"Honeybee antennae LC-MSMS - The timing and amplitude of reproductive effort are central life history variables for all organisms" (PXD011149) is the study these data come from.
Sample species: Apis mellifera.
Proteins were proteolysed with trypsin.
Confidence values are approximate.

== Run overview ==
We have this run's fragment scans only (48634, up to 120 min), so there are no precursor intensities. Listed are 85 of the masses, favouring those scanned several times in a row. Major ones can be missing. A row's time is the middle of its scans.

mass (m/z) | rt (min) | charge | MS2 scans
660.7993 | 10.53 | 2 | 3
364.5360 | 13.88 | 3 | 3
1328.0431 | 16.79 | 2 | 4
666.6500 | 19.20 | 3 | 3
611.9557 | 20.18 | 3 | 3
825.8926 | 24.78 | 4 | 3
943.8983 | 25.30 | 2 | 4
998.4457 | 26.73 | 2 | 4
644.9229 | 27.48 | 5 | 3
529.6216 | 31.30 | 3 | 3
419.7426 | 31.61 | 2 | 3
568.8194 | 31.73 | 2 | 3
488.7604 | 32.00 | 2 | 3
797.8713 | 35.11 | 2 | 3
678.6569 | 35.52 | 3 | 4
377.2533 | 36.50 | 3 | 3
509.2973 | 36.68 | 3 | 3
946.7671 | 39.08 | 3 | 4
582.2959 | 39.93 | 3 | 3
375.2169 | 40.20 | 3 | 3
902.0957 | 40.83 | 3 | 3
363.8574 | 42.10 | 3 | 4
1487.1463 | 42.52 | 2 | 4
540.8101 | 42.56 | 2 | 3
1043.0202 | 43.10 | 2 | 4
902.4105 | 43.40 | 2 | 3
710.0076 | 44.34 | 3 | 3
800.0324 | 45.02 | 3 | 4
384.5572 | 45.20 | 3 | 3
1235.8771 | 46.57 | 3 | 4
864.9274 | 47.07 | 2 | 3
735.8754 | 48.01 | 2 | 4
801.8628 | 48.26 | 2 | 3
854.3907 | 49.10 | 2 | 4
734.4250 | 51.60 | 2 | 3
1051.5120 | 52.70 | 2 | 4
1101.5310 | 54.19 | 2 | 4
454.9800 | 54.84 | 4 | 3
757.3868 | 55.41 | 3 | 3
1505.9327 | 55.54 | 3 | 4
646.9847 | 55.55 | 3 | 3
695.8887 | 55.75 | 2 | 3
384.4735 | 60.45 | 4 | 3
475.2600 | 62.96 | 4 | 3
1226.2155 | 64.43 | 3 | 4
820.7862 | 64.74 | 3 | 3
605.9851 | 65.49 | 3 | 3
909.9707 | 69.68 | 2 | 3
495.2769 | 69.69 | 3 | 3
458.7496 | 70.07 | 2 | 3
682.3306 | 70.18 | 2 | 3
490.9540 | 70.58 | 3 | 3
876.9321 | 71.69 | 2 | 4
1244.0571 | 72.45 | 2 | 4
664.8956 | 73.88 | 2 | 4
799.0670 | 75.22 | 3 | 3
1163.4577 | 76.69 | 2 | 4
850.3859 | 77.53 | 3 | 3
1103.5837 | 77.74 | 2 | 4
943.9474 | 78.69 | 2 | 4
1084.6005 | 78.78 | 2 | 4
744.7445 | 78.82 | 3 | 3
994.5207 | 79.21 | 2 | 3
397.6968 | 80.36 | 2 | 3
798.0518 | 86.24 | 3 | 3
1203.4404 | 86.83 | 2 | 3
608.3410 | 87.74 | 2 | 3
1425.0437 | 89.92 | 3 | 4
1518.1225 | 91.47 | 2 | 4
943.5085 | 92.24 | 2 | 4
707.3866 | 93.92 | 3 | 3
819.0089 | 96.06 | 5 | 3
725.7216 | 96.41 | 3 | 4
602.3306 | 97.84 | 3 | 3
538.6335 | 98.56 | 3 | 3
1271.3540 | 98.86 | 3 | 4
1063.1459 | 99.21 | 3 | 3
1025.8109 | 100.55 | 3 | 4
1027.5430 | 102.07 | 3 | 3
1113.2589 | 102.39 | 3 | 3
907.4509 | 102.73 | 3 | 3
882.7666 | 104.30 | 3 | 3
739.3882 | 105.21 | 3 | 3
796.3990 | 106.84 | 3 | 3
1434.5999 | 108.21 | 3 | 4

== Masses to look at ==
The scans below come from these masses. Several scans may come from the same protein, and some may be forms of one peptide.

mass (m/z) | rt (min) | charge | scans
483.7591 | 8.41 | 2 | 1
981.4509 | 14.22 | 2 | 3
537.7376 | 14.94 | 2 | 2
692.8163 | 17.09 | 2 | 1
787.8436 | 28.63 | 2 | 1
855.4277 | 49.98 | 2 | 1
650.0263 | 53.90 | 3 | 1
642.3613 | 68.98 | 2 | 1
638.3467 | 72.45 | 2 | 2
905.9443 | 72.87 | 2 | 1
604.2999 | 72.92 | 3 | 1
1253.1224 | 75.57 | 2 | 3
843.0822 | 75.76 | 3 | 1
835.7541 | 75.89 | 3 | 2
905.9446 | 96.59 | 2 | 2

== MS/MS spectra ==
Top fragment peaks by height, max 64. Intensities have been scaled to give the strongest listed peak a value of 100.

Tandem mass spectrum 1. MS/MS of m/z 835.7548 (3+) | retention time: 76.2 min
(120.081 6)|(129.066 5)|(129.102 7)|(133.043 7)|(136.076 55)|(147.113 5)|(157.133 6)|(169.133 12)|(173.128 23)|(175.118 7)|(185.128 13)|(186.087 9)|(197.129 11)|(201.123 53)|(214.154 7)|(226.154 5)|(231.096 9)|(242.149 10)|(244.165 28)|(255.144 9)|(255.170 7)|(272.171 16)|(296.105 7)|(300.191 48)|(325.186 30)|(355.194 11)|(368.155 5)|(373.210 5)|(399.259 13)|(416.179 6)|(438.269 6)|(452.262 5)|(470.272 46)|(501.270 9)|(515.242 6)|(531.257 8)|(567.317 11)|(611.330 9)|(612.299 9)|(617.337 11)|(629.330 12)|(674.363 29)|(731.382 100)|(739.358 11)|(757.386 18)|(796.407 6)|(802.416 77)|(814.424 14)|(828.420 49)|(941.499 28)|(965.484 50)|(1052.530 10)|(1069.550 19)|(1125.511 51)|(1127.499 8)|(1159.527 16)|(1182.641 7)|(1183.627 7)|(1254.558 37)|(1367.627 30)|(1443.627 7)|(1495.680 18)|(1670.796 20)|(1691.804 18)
Possible peptides:
* SLVVTEGQPVQLEC[Carbamidomethyl]YAGGFPTPR - 0.99
Protein: Lachesin isoform X1 (414035, A0A7M7R7G1)
Explained peaks:
y1+ +R	175.12
y2+ +P	272.17
y4+ +PT	470.27
y5+ +F	617.34
y6+ +G	674.36
y7+ +G	731.38
y8+ +A	802.42
y9+ +Y	965.48
y10+ +C[Carbamidomethyl]	1125.51
y11+ +E	1254.56
y12+ +L	1367.63
y13+ +Q	1495.68
y15+ +PV	1691.80
b2+ +SL	201.12
b3+ +V	300.19
b4+ +V	399.26
b8+	814.42
y2-NH3+	255.14
y4-H2O+	452.26
y13-H2O++	739.36
b6-H2O+	611.33
b8-H2O+	796.41
a2+	173.13
int(AG)	129.07
int(PV-CO)	169.13
int(GQ)	186.09
int(PV)	197.13
int(QL-CO)	214.15
int(TE)	231.10
int(QL)	242.15
int(QPV)	325.19
int(TEGQ)	416.18
int(PVQL)	438.27
immonium F	120.08
immonium C(cam)	133.04
immonium Y	136.08

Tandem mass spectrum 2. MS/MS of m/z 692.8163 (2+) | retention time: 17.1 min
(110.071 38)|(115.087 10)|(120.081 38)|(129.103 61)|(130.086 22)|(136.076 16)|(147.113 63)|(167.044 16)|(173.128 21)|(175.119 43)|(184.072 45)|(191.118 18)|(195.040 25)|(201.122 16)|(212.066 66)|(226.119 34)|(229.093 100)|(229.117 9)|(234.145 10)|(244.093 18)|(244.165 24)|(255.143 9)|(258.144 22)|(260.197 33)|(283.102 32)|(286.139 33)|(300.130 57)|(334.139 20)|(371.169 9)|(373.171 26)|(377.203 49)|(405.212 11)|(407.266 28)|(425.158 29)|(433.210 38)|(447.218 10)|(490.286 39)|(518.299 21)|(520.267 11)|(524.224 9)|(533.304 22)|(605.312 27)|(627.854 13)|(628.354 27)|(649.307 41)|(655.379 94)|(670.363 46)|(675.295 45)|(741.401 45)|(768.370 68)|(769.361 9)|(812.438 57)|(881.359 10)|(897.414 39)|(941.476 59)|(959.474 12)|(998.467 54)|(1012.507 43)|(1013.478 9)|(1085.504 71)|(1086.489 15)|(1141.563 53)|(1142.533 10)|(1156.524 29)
Possible peptides:
* NNASTEYDLTEK - 0.99
Protein: 60S ribosomal protein L3 (LOC552445, A0A7M7TG21)
Explained peaks:
y1+ +K	147.11
y3+ +TE	377.20
y4+ +L	490.29
y5+ +D	605.31
y6+ +Y	768.37
y7+ +E	897.41
y8+ +T	998.47
y9+ +S	1085.50
y10+ +A	1156.52
b2+ +NN	229.09
b3+ +A	300.13
y1-H2O+	129.10
y1-NH3+	130.09
y2-H2O+	258.14
b2-NH3+	212.07
b3-NH3+	283.10
immonium Y	136.08

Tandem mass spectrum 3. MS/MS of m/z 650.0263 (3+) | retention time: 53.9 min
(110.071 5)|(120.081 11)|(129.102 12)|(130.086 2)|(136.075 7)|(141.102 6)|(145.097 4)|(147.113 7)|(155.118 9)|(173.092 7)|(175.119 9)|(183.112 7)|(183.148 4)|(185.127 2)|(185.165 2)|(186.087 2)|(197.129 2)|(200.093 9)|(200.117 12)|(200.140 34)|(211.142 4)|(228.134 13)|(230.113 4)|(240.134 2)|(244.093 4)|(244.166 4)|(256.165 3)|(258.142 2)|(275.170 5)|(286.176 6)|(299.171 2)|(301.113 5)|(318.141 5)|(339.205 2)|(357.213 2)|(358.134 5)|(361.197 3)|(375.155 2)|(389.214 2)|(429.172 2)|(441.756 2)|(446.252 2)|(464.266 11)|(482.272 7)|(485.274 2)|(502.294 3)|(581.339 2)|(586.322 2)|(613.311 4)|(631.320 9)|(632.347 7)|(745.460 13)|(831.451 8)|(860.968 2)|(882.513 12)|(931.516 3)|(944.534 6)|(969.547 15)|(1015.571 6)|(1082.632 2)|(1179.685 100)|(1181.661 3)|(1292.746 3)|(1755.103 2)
Possible peptides:
* NIANDQLPLSHGSSLIIR - 0.99
Protein: Lachesin isoform X1 (414035, A0A7M7R7G1)
Explained peaks:
y1+ +R	175.12
y7+	745.46
y8+ +H	882.51
y8++	441.76
y9+ +S	969.55
y9++	485.27
y10+ +L	1082.63
y11+ +P	1179.69
y16++	860.97
b2+ +NI	228.13
b3+ +A	299.17
y11-H2O++	581.34
a2+	200.14
int(LP-CO)	183.15
int(IA)	185.13
int(AN)	186.09
int(LP)	211.14
int(DQ)	244.09
int(AND)	301.11
int(QLP)	339.21
int(NDQ)	358.13
int(ANDQ)	429.17
immonium H	110.07
Further peaks fit a co-eluting peptide: TALAIDTIINQK [z=2] - y1+ 147.11, b2+ 173.09, y2+ 275.17, b3+ 286.18, b4+ 357.21, y3+ 389.21, y4+ 502.29, y7+ 831.45, y9+ 1015.57

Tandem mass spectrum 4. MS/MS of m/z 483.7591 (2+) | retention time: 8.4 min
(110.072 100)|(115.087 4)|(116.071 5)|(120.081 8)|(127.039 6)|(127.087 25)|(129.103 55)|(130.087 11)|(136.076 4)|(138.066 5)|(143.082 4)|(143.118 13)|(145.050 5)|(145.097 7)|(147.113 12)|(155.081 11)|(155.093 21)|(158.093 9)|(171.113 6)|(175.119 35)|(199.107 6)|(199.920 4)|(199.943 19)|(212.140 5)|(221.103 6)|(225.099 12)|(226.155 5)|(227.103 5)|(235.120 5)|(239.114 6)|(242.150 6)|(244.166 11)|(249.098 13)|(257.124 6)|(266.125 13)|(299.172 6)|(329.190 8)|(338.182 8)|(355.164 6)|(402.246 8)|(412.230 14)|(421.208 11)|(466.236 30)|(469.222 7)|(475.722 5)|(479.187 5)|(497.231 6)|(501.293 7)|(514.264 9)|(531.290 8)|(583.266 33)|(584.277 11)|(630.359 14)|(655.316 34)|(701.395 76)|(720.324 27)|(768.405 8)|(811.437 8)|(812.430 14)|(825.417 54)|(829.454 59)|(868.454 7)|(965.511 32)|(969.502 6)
Possible peptides:
* HQAVEQVR - 0.99
Protein: Far upstream element-binding protein 3 (552294, A0A7M7IG41)
Explained peaks:
y1+ +R	175.12
y3+ +QV	402.25
y4+ +E	531.29
y5+ +V	630.36
y6+ +A	701.40
y7+ +Q	829.45
b2+ +HQ	266.13
y1-NH3+	158.09
y4-NH3+	514.26
y7-H2O+	811.44
y7-NH3+	812.43
b2-NH3+	249.10
int(QAV)	299.17
immonium H	110.07

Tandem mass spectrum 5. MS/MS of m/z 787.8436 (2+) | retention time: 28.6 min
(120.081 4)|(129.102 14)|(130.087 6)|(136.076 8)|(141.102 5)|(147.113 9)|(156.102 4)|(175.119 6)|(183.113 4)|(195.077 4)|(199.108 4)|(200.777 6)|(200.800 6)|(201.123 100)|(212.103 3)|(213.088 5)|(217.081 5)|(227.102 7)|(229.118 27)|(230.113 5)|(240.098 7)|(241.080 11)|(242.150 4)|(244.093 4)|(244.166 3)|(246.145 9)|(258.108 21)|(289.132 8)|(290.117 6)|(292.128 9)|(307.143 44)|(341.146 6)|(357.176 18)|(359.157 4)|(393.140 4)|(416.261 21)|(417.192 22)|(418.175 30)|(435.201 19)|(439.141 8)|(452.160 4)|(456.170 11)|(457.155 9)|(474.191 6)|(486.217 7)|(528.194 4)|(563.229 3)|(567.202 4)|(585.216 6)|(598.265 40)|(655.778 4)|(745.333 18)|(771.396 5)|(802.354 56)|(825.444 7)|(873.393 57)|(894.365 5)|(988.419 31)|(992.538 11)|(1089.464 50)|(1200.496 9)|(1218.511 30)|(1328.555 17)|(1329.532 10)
Possible peptides:
* DIQETDAGFYQC[Carbamidomethyl]K - 0.99
Protein: Lachesin isoform X1 (414035, A0A7M7R7G1)
Explained peaks:
y1+ +K	147.11
y2+ +C[Carbamidomethyl]	307.14
y3+ +Q	435.20
y4+ +Y	598.27
y5+ +F	745.33
y6+ +G	802.35
y7+ +A	873.39
y8+ +D	988.42
y9+ +T	1089.46
y10+ +E	1218.51
b2+ +DI	229.12
b3+ +Q	357.18
b4+ +E	486.22
y1-H2O+	129.10
y1-NH3+	130.09
y2-H2O+	289.13
y2-NH3+	290.12
y3-H2O+	417.19
y3-NH3+	418.18
y10-H2O+	1200.50
y11-H2O+	1328.56
y11-NH3+	1329.53
a2+	201.12
int(TD)	217.08
int(QE-CO)	230.11
int(QE-H2O)	240.10
int(IQ)	242.15
int(DAG)	244.09
int(QE)	258.11
int(YQ)	292.13
int(QET-H2O)	341.15
int(QET)	359.16
int(YQC[Carbamidomethyl])	452.16
immonium F	120.08
immonium Y	136.08

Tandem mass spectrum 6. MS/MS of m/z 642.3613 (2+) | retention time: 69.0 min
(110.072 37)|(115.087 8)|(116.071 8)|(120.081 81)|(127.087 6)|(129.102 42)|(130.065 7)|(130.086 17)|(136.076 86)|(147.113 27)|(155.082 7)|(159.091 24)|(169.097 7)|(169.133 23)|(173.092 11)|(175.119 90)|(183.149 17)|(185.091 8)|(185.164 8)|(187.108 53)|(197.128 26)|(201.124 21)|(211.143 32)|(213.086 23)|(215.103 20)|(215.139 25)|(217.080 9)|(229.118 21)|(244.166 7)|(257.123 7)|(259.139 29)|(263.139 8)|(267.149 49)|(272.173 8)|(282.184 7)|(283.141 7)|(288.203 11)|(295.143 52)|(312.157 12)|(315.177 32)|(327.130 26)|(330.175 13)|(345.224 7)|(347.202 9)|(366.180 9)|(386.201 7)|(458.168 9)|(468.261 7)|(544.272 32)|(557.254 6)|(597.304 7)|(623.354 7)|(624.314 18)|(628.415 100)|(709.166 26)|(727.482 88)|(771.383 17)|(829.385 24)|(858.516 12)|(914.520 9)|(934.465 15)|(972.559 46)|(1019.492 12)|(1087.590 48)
Possible peptides:
* VPDNMVGLIIGR - 0.98
Protein: Far upstream element-binding protein 3 (552294, A0A7M7IG41)
Explained peaks:
y1+ +R	175.12
y3+ +IG	345.22
y6+ +GLI	628.42
y7+ +V	727.48
y8+ +M	858.52
y9+ +N	972.56
y10+ +D	1087.59
b2+ +VP	197.13
b3+ +D	312.16
a2+	169.13
int(PDN)	327.13
int(PDNM)	458.17

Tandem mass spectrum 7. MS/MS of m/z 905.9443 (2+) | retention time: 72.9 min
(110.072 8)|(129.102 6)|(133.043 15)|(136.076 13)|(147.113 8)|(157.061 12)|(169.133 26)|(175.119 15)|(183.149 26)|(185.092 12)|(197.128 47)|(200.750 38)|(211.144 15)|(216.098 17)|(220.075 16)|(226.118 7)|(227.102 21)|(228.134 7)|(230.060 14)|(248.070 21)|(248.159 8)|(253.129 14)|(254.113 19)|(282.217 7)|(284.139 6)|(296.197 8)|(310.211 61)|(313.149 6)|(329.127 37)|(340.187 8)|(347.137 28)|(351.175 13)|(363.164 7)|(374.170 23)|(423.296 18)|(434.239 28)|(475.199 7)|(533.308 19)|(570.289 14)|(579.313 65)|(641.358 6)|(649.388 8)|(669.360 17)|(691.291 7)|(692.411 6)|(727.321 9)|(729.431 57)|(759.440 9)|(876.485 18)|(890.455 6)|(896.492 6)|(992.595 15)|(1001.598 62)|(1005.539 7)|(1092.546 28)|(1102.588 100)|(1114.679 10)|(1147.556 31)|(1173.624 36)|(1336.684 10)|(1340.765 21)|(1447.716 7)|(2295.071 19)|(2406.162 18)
Possible peptides:
* C[Carbamidomethyl]SVQYAPEFPVVWTK - 0.99
Protein: Lachesin isoform X1 (414035, A0A7M7R7G1)
Explained peaks:
y1+ +K	147.11
y2+ +T	248.16
y3+ +W	434.24
y4+ +V	533.31
y6+ +PV	729.43
y7+ +F	876.49
y8+ +E	1005.54
y9+ +P	1102.59
y10+ +A	1173.62
y11+ +Y	1336.68
b2+ +C[Carbamidomethyl]S	248.07
b3+ +V	347.14
b4+ +Q	475.20
y1-H2O+	129.10
y12-NH3+	1447.72
b2-H2O+	230.06
b3-H2O+	329.13
b6-H2O+	691.29
a1+	133.04
a2+	220.08
int(PVV)	296.20
int(QYA)	363.16
int(PEF)	374.17
int(PEFPV)	570.29
int(PEFPVV)	669.36
immonium Y	136.08

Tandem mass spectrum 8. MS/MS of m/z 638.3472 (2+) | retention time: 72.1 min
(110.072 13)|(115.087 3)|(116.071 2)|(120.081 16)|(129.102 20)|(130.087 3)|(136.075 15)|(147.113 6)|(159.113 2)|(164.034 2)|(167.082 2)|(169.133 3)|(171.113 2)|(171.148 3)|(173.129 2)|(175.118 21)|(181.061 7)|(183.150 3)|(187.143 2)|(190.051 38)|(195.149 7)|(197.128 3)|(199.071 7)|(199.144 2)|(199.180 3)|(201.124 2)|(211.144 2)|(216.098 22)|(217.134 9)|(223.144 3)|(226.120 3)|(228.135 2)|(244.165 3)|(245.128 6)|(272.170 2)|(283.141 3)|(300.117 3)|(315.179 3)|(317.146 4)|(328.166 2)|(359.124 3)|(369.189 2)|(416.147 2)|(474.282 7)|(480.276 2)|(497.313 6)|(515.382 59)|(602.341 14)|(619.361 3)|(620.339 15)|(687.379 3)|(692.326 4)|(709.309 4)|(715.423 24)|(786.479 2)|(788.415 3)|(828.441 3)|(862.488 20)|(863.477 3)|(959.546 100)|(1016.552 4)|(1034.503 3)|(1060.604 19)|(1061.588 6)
Possible peptides:
* SQTPFIQWLR - 0.99
Protein: NADH dehydrogenase [ubiquinone] 1 alpha subcomplex subunit 7 (724264, A0A7M7FYR5)
Explained peaks:
y1+ +R	175.12
y3+ +WL	474.28
y4+ +Q	602.34
y5+ +I	715.42
y6+ +F	862.49
y7+ +P	959.55
y7++	480.28
b2+ +SQ	216.10
b3+ +T	317.15
b2-NH3+	199.07
b3-NH3+	300.12
int(PF-CO)	217.13
int(PF)	245.13
immonium F	120.08

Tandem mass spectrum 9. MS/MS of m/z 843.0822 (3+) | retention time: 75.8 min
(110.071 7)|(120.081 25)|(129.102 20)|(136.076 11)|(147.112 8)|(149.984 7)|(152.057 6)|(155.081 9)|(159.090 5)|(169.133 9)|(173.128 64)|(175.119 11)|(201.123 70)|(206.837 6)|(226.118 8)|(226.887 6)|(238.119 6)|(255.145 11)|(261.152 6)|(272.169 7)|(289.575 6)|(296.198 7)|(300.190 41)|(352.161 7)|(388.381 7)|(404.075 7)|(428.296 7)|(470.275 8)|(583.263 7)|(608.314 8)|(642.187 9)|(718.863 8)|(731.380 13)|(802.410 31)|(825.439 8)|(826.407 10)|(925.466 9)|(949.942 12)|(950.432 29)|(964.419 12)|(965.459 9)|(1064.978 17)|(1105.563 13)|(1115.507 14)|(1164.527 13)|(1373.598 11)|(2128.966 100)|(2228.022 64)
Possible peptides:
* SLVVTEGQPVQLEC[Carbamidomethyl]YAGGFPTPR, carrying a sodium ion in place of a proton (+21.982 Da) at an undetermined site - 0.40
Protein: Lachesin isoform X1 (414035, A0A7M7R7G1), if the peptide is right
Explained peaks:
y1+ +R	175.12
y2+ +P	272.17
y4+ +PT	470.28
y7+ +GGF	731.38
y8+ +A	802.41
y17++	949.94
y19+ +TE	2128.97
y19++	1064.98
y20+ +V	2228.02
b2+ +SL	201.12
b3+ +V	300.19
y2-NH3+	255.15
a2+	173.13
int(QP)	226.12
immonium F	120.08
immonium Y	136.08

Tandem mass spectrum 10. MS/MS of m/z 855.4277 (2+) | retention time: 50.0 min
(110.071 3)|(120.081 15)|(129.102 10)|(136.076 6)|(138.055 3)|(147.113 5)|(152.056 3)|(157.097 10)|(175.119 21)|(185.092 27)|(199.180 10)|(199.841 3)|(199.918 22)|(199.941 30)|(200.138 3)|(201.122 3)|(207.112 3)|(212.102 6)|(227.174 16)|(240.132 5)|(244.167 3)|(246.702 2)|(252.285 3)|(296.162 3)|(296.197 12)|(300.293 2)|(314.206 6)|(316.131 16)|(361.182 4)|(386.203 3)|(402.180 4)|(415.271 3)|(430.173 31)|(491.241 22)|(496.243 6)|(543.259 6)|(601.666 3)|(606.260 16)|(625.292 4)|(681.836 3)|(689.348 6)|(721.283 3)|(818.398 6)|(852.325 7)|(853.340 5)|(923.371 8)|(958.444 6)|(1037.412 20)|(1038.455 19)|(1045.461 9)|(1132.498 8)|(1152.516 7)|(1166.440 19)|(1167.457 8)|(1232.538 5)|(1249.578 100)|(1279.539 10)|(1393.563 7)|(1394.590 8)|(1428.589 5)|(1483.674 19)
Possible peptides:
* ILSFPNGYETQVGER - 0.99
Protein: ATP-binding cassette sub-family B member 6 (LOC726867, A0A7M7G0A0)
Explained peaks:
y1+ +R	175.12
y3+ +GE	361.18
y6+ +TQV	689.35
y7+ +E	818.40
y10+ +NGY	1152.52
y11+ +P	1249.58
y11++	625.29
y13+ +SF	1483.67
b2+ +IL	227.17
b3+ +S	314.21
y11-NH3+	1232.54
b3-H2O+	296.20
a2+	199.18
int(VG-CO)	129.10
int(VG)	157.10
int(LS)	201.12
int(PN)	212.10
int(TQVG)	386.20
immonium F	120.08
immonium Y	136.08

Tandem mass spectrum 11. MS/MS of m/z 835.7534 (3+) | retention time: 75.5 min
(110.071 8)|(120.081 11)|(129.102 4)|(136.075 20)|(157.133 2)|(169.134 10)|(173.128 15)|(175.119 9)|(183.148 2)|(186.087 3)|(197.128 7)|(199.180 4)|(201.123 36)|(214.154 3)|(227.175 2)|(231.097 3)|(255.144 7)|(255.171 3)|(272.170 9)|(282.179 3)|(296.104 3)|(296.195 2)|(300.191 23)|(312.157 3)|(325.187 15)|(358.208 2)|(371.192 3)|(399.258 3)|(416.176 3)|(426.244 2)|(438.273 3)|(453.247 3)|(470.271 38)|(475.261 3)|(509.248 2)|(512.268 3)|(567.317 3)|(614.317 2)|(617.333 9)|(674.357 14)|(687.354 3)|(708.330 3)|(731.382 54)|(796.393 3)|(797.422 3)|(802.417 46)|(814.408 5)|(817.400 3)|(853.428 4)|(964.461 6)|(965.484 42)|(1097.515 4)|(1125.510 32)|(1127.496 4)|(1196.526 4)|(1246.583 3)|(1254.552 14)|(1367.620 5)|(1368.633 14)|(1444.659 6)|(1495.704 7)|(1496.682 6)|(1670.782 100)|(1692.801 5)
Same precursor as scan 1. The peaks in common include scan 1's y6+, y7+, y8+, y9+, y10+, y11+, y12+ and y13+.
Possible peptides:
* SLVVTEGQPVQLEC[Carbamidomethyl]YAGGFPTPR - 0.99
Protein: Lachesin isoform X1 (414035, A0A7M7R7G1)
Explained peaks:
y1+ +R	175.12
y2+ +P	272.17
y4+ +PT	470.27
y5+ +F	617.33
y6+ +G	674.36
y7+ +G	731.38
y8+ +A	802.42
y9+ +Y	965.48
y10+ +C[Carbamidomethyl]	1125.51
y11+ +E	1254.55
y12+ +L	1367.62
y13+ +Q	1495.70
b2+ +SL	201.12
b3+ +V	300.19
b4+ +V	399.26
y2-NH3+	255.14
y4-NH3+	453.25
b3-H2O+	282.18
a2+	173.13
int(PV-CO)	169.13
int(GQ)	186.09
int(PV)	197.13
int(TE)	231.10
int(QPV)	325.19
int(QLE)	371.19
int(TEGQ)	416.18
immonium F	120.08
immonium Y	136.08

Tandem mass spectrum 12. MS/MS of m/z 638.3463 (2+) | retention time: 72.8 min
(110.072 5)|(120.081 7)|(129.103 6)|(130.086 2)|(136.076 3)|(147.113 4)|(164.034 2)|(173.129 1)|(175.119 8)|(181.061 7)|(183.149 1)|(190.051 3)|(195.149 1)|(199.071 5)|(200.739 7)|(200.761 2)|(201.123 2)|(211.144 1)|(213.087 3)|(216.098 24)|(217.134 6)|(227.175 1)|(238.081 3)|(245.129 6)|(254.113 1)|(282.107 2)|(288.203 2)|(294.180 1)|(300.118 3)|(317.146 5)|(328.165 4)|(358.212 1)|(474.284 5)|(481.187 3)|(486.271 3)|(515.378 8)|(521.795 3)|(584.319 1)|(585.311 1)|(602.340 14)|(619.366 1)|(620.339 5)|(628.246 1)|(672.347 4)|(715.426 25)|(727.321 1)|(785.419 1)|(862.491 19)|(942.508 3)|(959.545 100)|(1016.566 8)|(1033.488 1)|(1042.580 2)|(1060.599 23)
The same precursor as scan 8. The peaks in common include that scan's b2+, b3+, y1+, y3+, y4+, y5+, y6+ and y7+.
Possible peptides:
* SQTPFIQWLR - 0.99
Protein: NADH dehydrogenase [ubiquinone] 1 alpha subcomplex subunit 7 (724264, A0A7M7FYR5)
Explained peaks:
y1+ +R	175.12
y2+ +L	288.20
y3+ +W	474.28
y4+ +Q	602.34
y5+ +I	715.43
y5++	358.21
y6+ +F	862.49
y7+ +P	959.55
y8+ +T	1060.60
b2+ +SQ	216.10
b3+ +T	317.15
y4-NH3+	585.31
y8-H2O+	1042.58
y8-H2O++	521.80
b2-NH3+	199.07
b3-NH3+	300.12
int(PF-CO)	217.13
int(PF)	245.13
int(PFIQ)	486.27
int(PFIQW)	672.35
immonium F	120.08

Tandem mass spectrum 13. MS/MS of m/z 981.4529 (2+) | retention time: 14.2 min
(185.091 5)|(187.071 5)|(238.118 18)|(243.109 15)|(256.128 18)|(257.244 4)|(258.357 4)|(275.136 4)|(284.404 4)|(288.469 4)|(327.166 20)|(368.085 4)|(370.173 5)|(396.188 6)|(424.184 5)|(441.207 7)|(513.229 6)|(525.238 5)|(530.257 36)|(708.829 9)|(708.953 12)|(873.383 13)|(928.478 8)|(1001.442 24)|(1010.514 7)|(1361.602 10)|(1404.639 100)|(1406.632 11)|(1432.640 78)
Possible peptides:
* MREEQQAQATTSAPSAANA - 0.90
Protein: 60S ribosomal protein L3 (LOC552445, A0A7M7TG21)
Explained peaks:
y3+ +ANA	275.14
y6+ +PSA	530.26
b7+	873.38
b8+ +Q	1001.44
b12+	1361.60
b13+ +A	1432.64
y2-NH3+	187.07
y6-NH3+	513.23
a13+	1404.64
int(SAP-H2O)	238.12
int(SAP)	256.13
int(APSA)	327.17
int(PSAAN)	441.21

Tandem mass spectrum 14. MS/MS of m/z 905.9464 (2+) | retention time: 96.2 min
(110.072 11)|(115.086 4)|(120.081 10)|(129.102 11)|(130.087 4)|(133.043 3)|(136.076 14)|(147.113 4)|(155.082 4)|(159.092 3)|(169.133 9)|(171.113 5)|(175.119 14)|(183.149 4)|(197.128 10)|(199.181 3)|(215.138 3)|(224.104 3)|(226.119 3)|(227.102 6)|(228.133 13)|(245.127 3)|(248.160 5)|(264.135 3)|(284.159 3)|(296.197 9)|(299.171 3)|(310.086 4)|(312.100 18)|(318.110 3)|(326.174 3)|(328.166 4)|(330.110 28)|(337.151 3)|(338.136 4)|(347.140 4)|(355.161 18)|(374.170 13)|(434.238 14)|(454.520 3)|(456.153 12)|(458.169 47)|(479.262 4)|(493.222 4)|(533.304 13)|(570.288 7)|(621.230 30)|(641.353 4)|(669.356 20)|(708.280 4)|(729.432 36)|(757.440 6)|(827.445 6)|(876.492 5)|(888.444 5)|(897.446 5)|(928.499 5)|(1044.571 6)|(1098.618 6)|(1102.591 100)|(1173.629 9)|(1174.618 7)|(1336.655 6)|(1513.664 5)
The same precursor as scan 7, but 23 min later. The peaks in common include that scan's y1+, y2+, y3+, y4+, y6+, y7+, y9+ and y10+.
Possible peptides:
* C[Carbamidomethyl]SVQYAPEFPVVWTK - 0.99
Protein: Lachesin isoform X1 (414035, A0A7M7R7G1)
Explained peaks:
y1+ +K	147.11
y2+ +T	248.16
y3+ +W	434.24
y4+ +V	533.30
y6+ +PV	729.43
y7+ +F	876.49
y9+ +PE	1102.59
y10+ +A	1173.63
b3+ +C[Carbamidomethyl]SV	347.14
y1-H2O+	129.10
y1-NH3+	130.09
b4-NH3+	458.17
b5-NH3+	621.23
a1+	133.04
int(PV-CO)	169.13
int(PV)	197.13
int(PE)	227.10
int(VQ)	228.13
int(FP)	245.13
int(PVV)	296.20
int(PEF)	374.17
int(PEFPV)	570.29
int(PEFPVV)	669.36
immonium F	120.08
immonium Y	136.08
immonium W	159.09

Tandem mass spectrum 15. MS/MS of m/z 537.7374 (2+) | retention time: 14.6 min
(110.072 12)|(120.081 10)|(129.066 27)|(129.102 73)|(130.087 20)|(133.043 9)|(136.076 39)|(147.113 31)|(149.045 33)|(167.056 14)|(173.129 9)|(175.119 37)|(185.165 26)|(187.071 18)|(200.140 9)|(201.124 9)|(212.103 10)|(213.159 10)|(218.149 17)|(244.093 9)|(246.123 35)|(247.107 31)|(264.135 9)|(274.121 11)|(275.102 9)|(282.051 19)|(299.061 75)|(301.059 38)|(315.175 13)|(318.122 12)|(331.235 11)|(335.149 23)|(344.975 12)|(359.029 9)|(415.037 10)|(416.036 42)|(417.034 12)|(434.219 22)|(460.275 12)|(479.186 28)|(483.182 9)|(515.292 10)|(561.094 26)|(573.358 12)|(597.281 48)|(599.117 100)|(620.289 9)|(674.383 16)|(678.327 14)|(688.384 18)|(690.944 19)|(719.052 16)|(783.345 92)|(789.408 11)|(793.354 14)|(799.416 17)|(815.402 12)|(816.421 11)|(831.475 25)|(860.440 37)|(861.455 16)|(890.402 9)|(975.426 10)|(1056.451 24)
Possible peptides:
* QYGEYVC[Carbamidomethyl]R - 0.99
Protein: Lachesin isoform X1 (414035, A0A7M7R7G1)
Explained peaks:
y1+ +R	175.12
y2+ +C[Carbamidomethyl]	335.15
y3+ +V	434.22
y4+ +Y	597.28
y6+ +GE	783.35
y2-NH3+	318.12
b2-H2O+	274.12
b2-NH3+	275.10
a2+	264.14
immonium C(cam)	133.04
immonium Y	136.08
Further peaks fit a co-eluting peptide: EQQDLELAK [z=2] - y1+ 147.11, y2+ 218.15, y3+ 331.24, y4+ 460.28, y5+ 573.36, y6+ 688.38

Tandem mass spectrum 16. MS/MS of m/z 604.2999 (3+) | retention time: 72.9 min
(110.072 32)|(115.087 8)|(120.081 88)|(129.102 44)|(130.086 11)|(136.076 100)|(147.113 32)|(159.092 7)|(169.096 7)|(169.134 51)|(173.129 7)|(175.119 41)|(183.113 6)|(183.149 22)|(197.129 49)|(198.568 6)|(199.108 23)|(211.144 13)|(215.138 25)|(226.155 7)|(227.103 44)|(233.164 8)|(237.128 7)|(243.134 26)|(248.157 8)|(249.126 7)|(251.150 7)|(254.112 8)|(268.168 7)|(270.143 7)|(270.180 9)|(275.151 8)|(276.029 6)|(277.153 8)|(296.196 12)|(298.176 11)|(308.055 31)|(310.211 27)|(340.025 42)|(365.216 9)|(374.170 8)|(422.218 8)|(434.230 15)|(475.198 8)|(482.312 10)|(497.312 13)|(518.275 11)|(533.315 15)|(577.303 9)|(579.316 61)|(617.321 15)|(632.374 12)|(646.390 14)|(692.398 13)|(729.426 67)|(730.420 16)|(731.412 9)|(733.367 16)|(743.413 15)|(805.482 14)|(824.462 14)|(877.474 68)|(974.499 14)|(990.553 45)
Same neutral mass as scan 14, in a different charge state, but 23 min earlier. Shared peaks include that scan's y1+, y2+, y4+ and y6+.
Possible peptides:
* C[Carbamidomethyl]SVQYAPEFPVVWTK - 0.90
Protein: Lachesin isoform X1 (414035, A0A7M7R7G1)
Explained peaks:
y1+ +K	147.11
y2+ +T	248.16
y4+ +VW	533.32
y5+ +V	632.37
y6+ +P	729.43
y6++	365.22
b4+	475.20
y1-H2O+	129.10
y1-NH3+	130.09
int(PVV)	296.20
int(PEF)	374.17
immonium F	120.08
immonium Y	136.08
immonium W	159.09

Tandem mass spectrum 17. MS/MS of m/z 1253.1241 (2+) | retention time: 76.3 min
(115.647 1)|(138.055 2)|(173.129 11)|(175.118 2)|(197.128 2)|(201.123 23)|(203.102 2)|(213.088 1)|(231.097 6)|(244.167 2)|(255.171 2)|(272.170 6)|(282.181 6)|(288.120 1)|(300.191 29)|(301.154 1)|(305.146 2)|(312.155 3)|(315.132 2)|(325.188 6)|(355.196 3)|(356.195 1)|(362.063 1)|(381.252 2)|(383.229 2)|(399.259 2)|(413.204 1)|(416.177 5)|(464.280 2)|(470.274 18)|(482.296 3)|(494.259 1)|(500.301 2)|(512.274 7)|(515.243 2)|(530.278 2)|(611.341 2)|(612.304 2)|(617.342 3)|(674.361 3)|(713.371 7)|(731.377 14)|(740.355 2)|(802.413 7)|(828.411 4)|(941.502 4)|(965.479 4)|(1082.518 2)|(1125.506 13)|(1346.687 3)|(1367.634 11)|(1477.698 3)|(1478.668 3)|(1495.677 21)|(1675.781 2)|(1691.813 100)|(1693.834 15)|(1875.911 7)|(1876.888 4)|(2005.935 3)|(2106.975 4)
The same neutral mass as scan 11, at another charge. Shared peaks include that scan's y5+, y6+, y7+, y8+, y9+, y10+, y12+ and y13+.
Possible peptides:
* SLVVTEGQPVQLEC[Carbamidomethyl]YAGGFPTPR - 0.99
Protein: Lachesin isoform X1 (414035, A0A7M7R7G1)
Explained peaks:
y1+ +R	175.12
y2+ +P	272.17
y4+ +PT	470.27
y5+ +F	617.34
y6+ +G	674.36
y7+ +G	731.38
y8+ +A	802.41
y9+ +Y	965.48
y10+ +C[Carbamidomethyl]	1125.51
y12+ +LE	1367.63
y13+ +Q	1495.68
y15+ +PV	1691.81
y17+ +GQ	1876.89
y18+ +E	2005.94
y19+ +T	2106.98
b2+ +SL	201.12
b3+ +V	300.19
b4+ +V	399.26
b5+ +T	500.30
y3-NH3+	356.20
y7-H2O+	713.37
y13-H2O+	1477.70
y13-NH3+	1478.67
b3-H2O+	282.18
b4-H2O+	381.25
b5-H2O+	482.30
b6-H2O+	611.34
a2+	173.13
int(PV)	197.13
int(TE-CO)	203.10
int(TE-H2O)	213.09
int(TE)	231.10
int(TEG)	288.12
int(QPV)	325.19
int(TEGQ)	416.18

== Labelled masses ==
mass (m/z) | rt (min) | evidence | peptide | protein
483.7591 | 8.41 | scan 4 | HQAVEQVR | Far upstream element-binding protein 3 (A0A7M7IG41)
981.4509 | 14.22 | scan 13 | MREEQQAQATTSAPSAANA | 60S ribosomal protein L3 (A0A7M7TG21)
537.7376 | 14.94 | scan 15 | QYGEYVC[Carbamidomethyl]R | Lachesin isoform X1 (A0A7M7R7G1)
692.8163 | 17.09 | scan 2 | NNASTEYDLTEK | 60S ribosomal protein L3 (A0A7M7TG21)
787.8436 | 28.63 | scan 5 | DIQETDAGFYQC[Carbamidomethyl]K | Lachesin isoform X1 (A0A7M7R7G1)
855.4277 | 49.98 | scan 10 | ILSFPNGYETQVGER | ATP-binding cassette sub-family B member 6 (A0A7M7G0A0)
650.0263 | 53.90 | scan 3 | NIANDQLPLSHGSSLIIR | Lachesin isoform X1 (A0A7M7R7G1)
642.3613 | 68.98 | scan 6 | VPDNMVGLIIGR | Far upstream element-binding protein 3 (A0A7M7IG41)
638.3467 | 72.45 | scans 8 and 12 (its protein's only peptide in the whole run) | SQTPFIQWLR | NADH dehydrogenase [ubiquinone] 1 alpha subcomplex subunit 7 (A0A7M7FYR5) (rests on one peptide)
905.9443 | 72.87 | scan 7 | C[Carbamidomethyl]SVQYAPEFPVVWTK | Lachesin isoform X1 (A0A7M7R7G1)
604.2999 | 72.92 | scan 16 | C[Carbamidomethyl]SVQYAPEFPVVWTK | Lachesin isoform X1 (A0A7M7R7G1)
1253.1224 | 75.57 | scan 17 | SLVVTEGQPVQLEC[Carbamidomethyl]YAGGFPTPR | Lachesin isoform X1 (A0A7M7R7G1)
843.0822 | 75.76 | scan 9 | SLVVTEGQPVQLEC[Carbamidomethyl]YAGGFPTPR + a sodium ion in place of a proton (+21.982 Da) (site open) (only a guess) | Lachesin isoform X1 (A0A7M7R7G1), if the peptide is right
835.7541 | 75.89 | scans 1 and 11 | SLVVTEGQPVQLEC[Carbamidomethyl]YAGGFPTPR | Lachesin isoform X1 (A0A7M7R7G1)
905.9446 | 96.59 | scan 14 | C[Carbamidomethyl]SVQYAPEFPVVWTK | Lachesin isoform X1 (A0A7M7R7G1)

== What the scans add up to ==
- Scans 1, 3, 5, 7, 11, 14, 15, 16 and 17: 5 peptides of Lachesin isoform X1 (414035, A0A7M7R7G1). These scans cover residues 43-57, 61-78, 99-111, 141-163 and 294-301 of its 363 residues. Scan 9 may belong here too.
- Scans 2 and 13: 2 peptides of 60S ribosomal protein L3 (LOC552445, A0A7M7TG21). These scans cover residues 301-312 and 397-415 of its 415 residues.
- Scans 4 and 6: 2 peptides of Far upstream element-binding protein 3 (552294, A0A7M7IG41). These scans cover residues 114-125 and 355-362 of its 735 residues.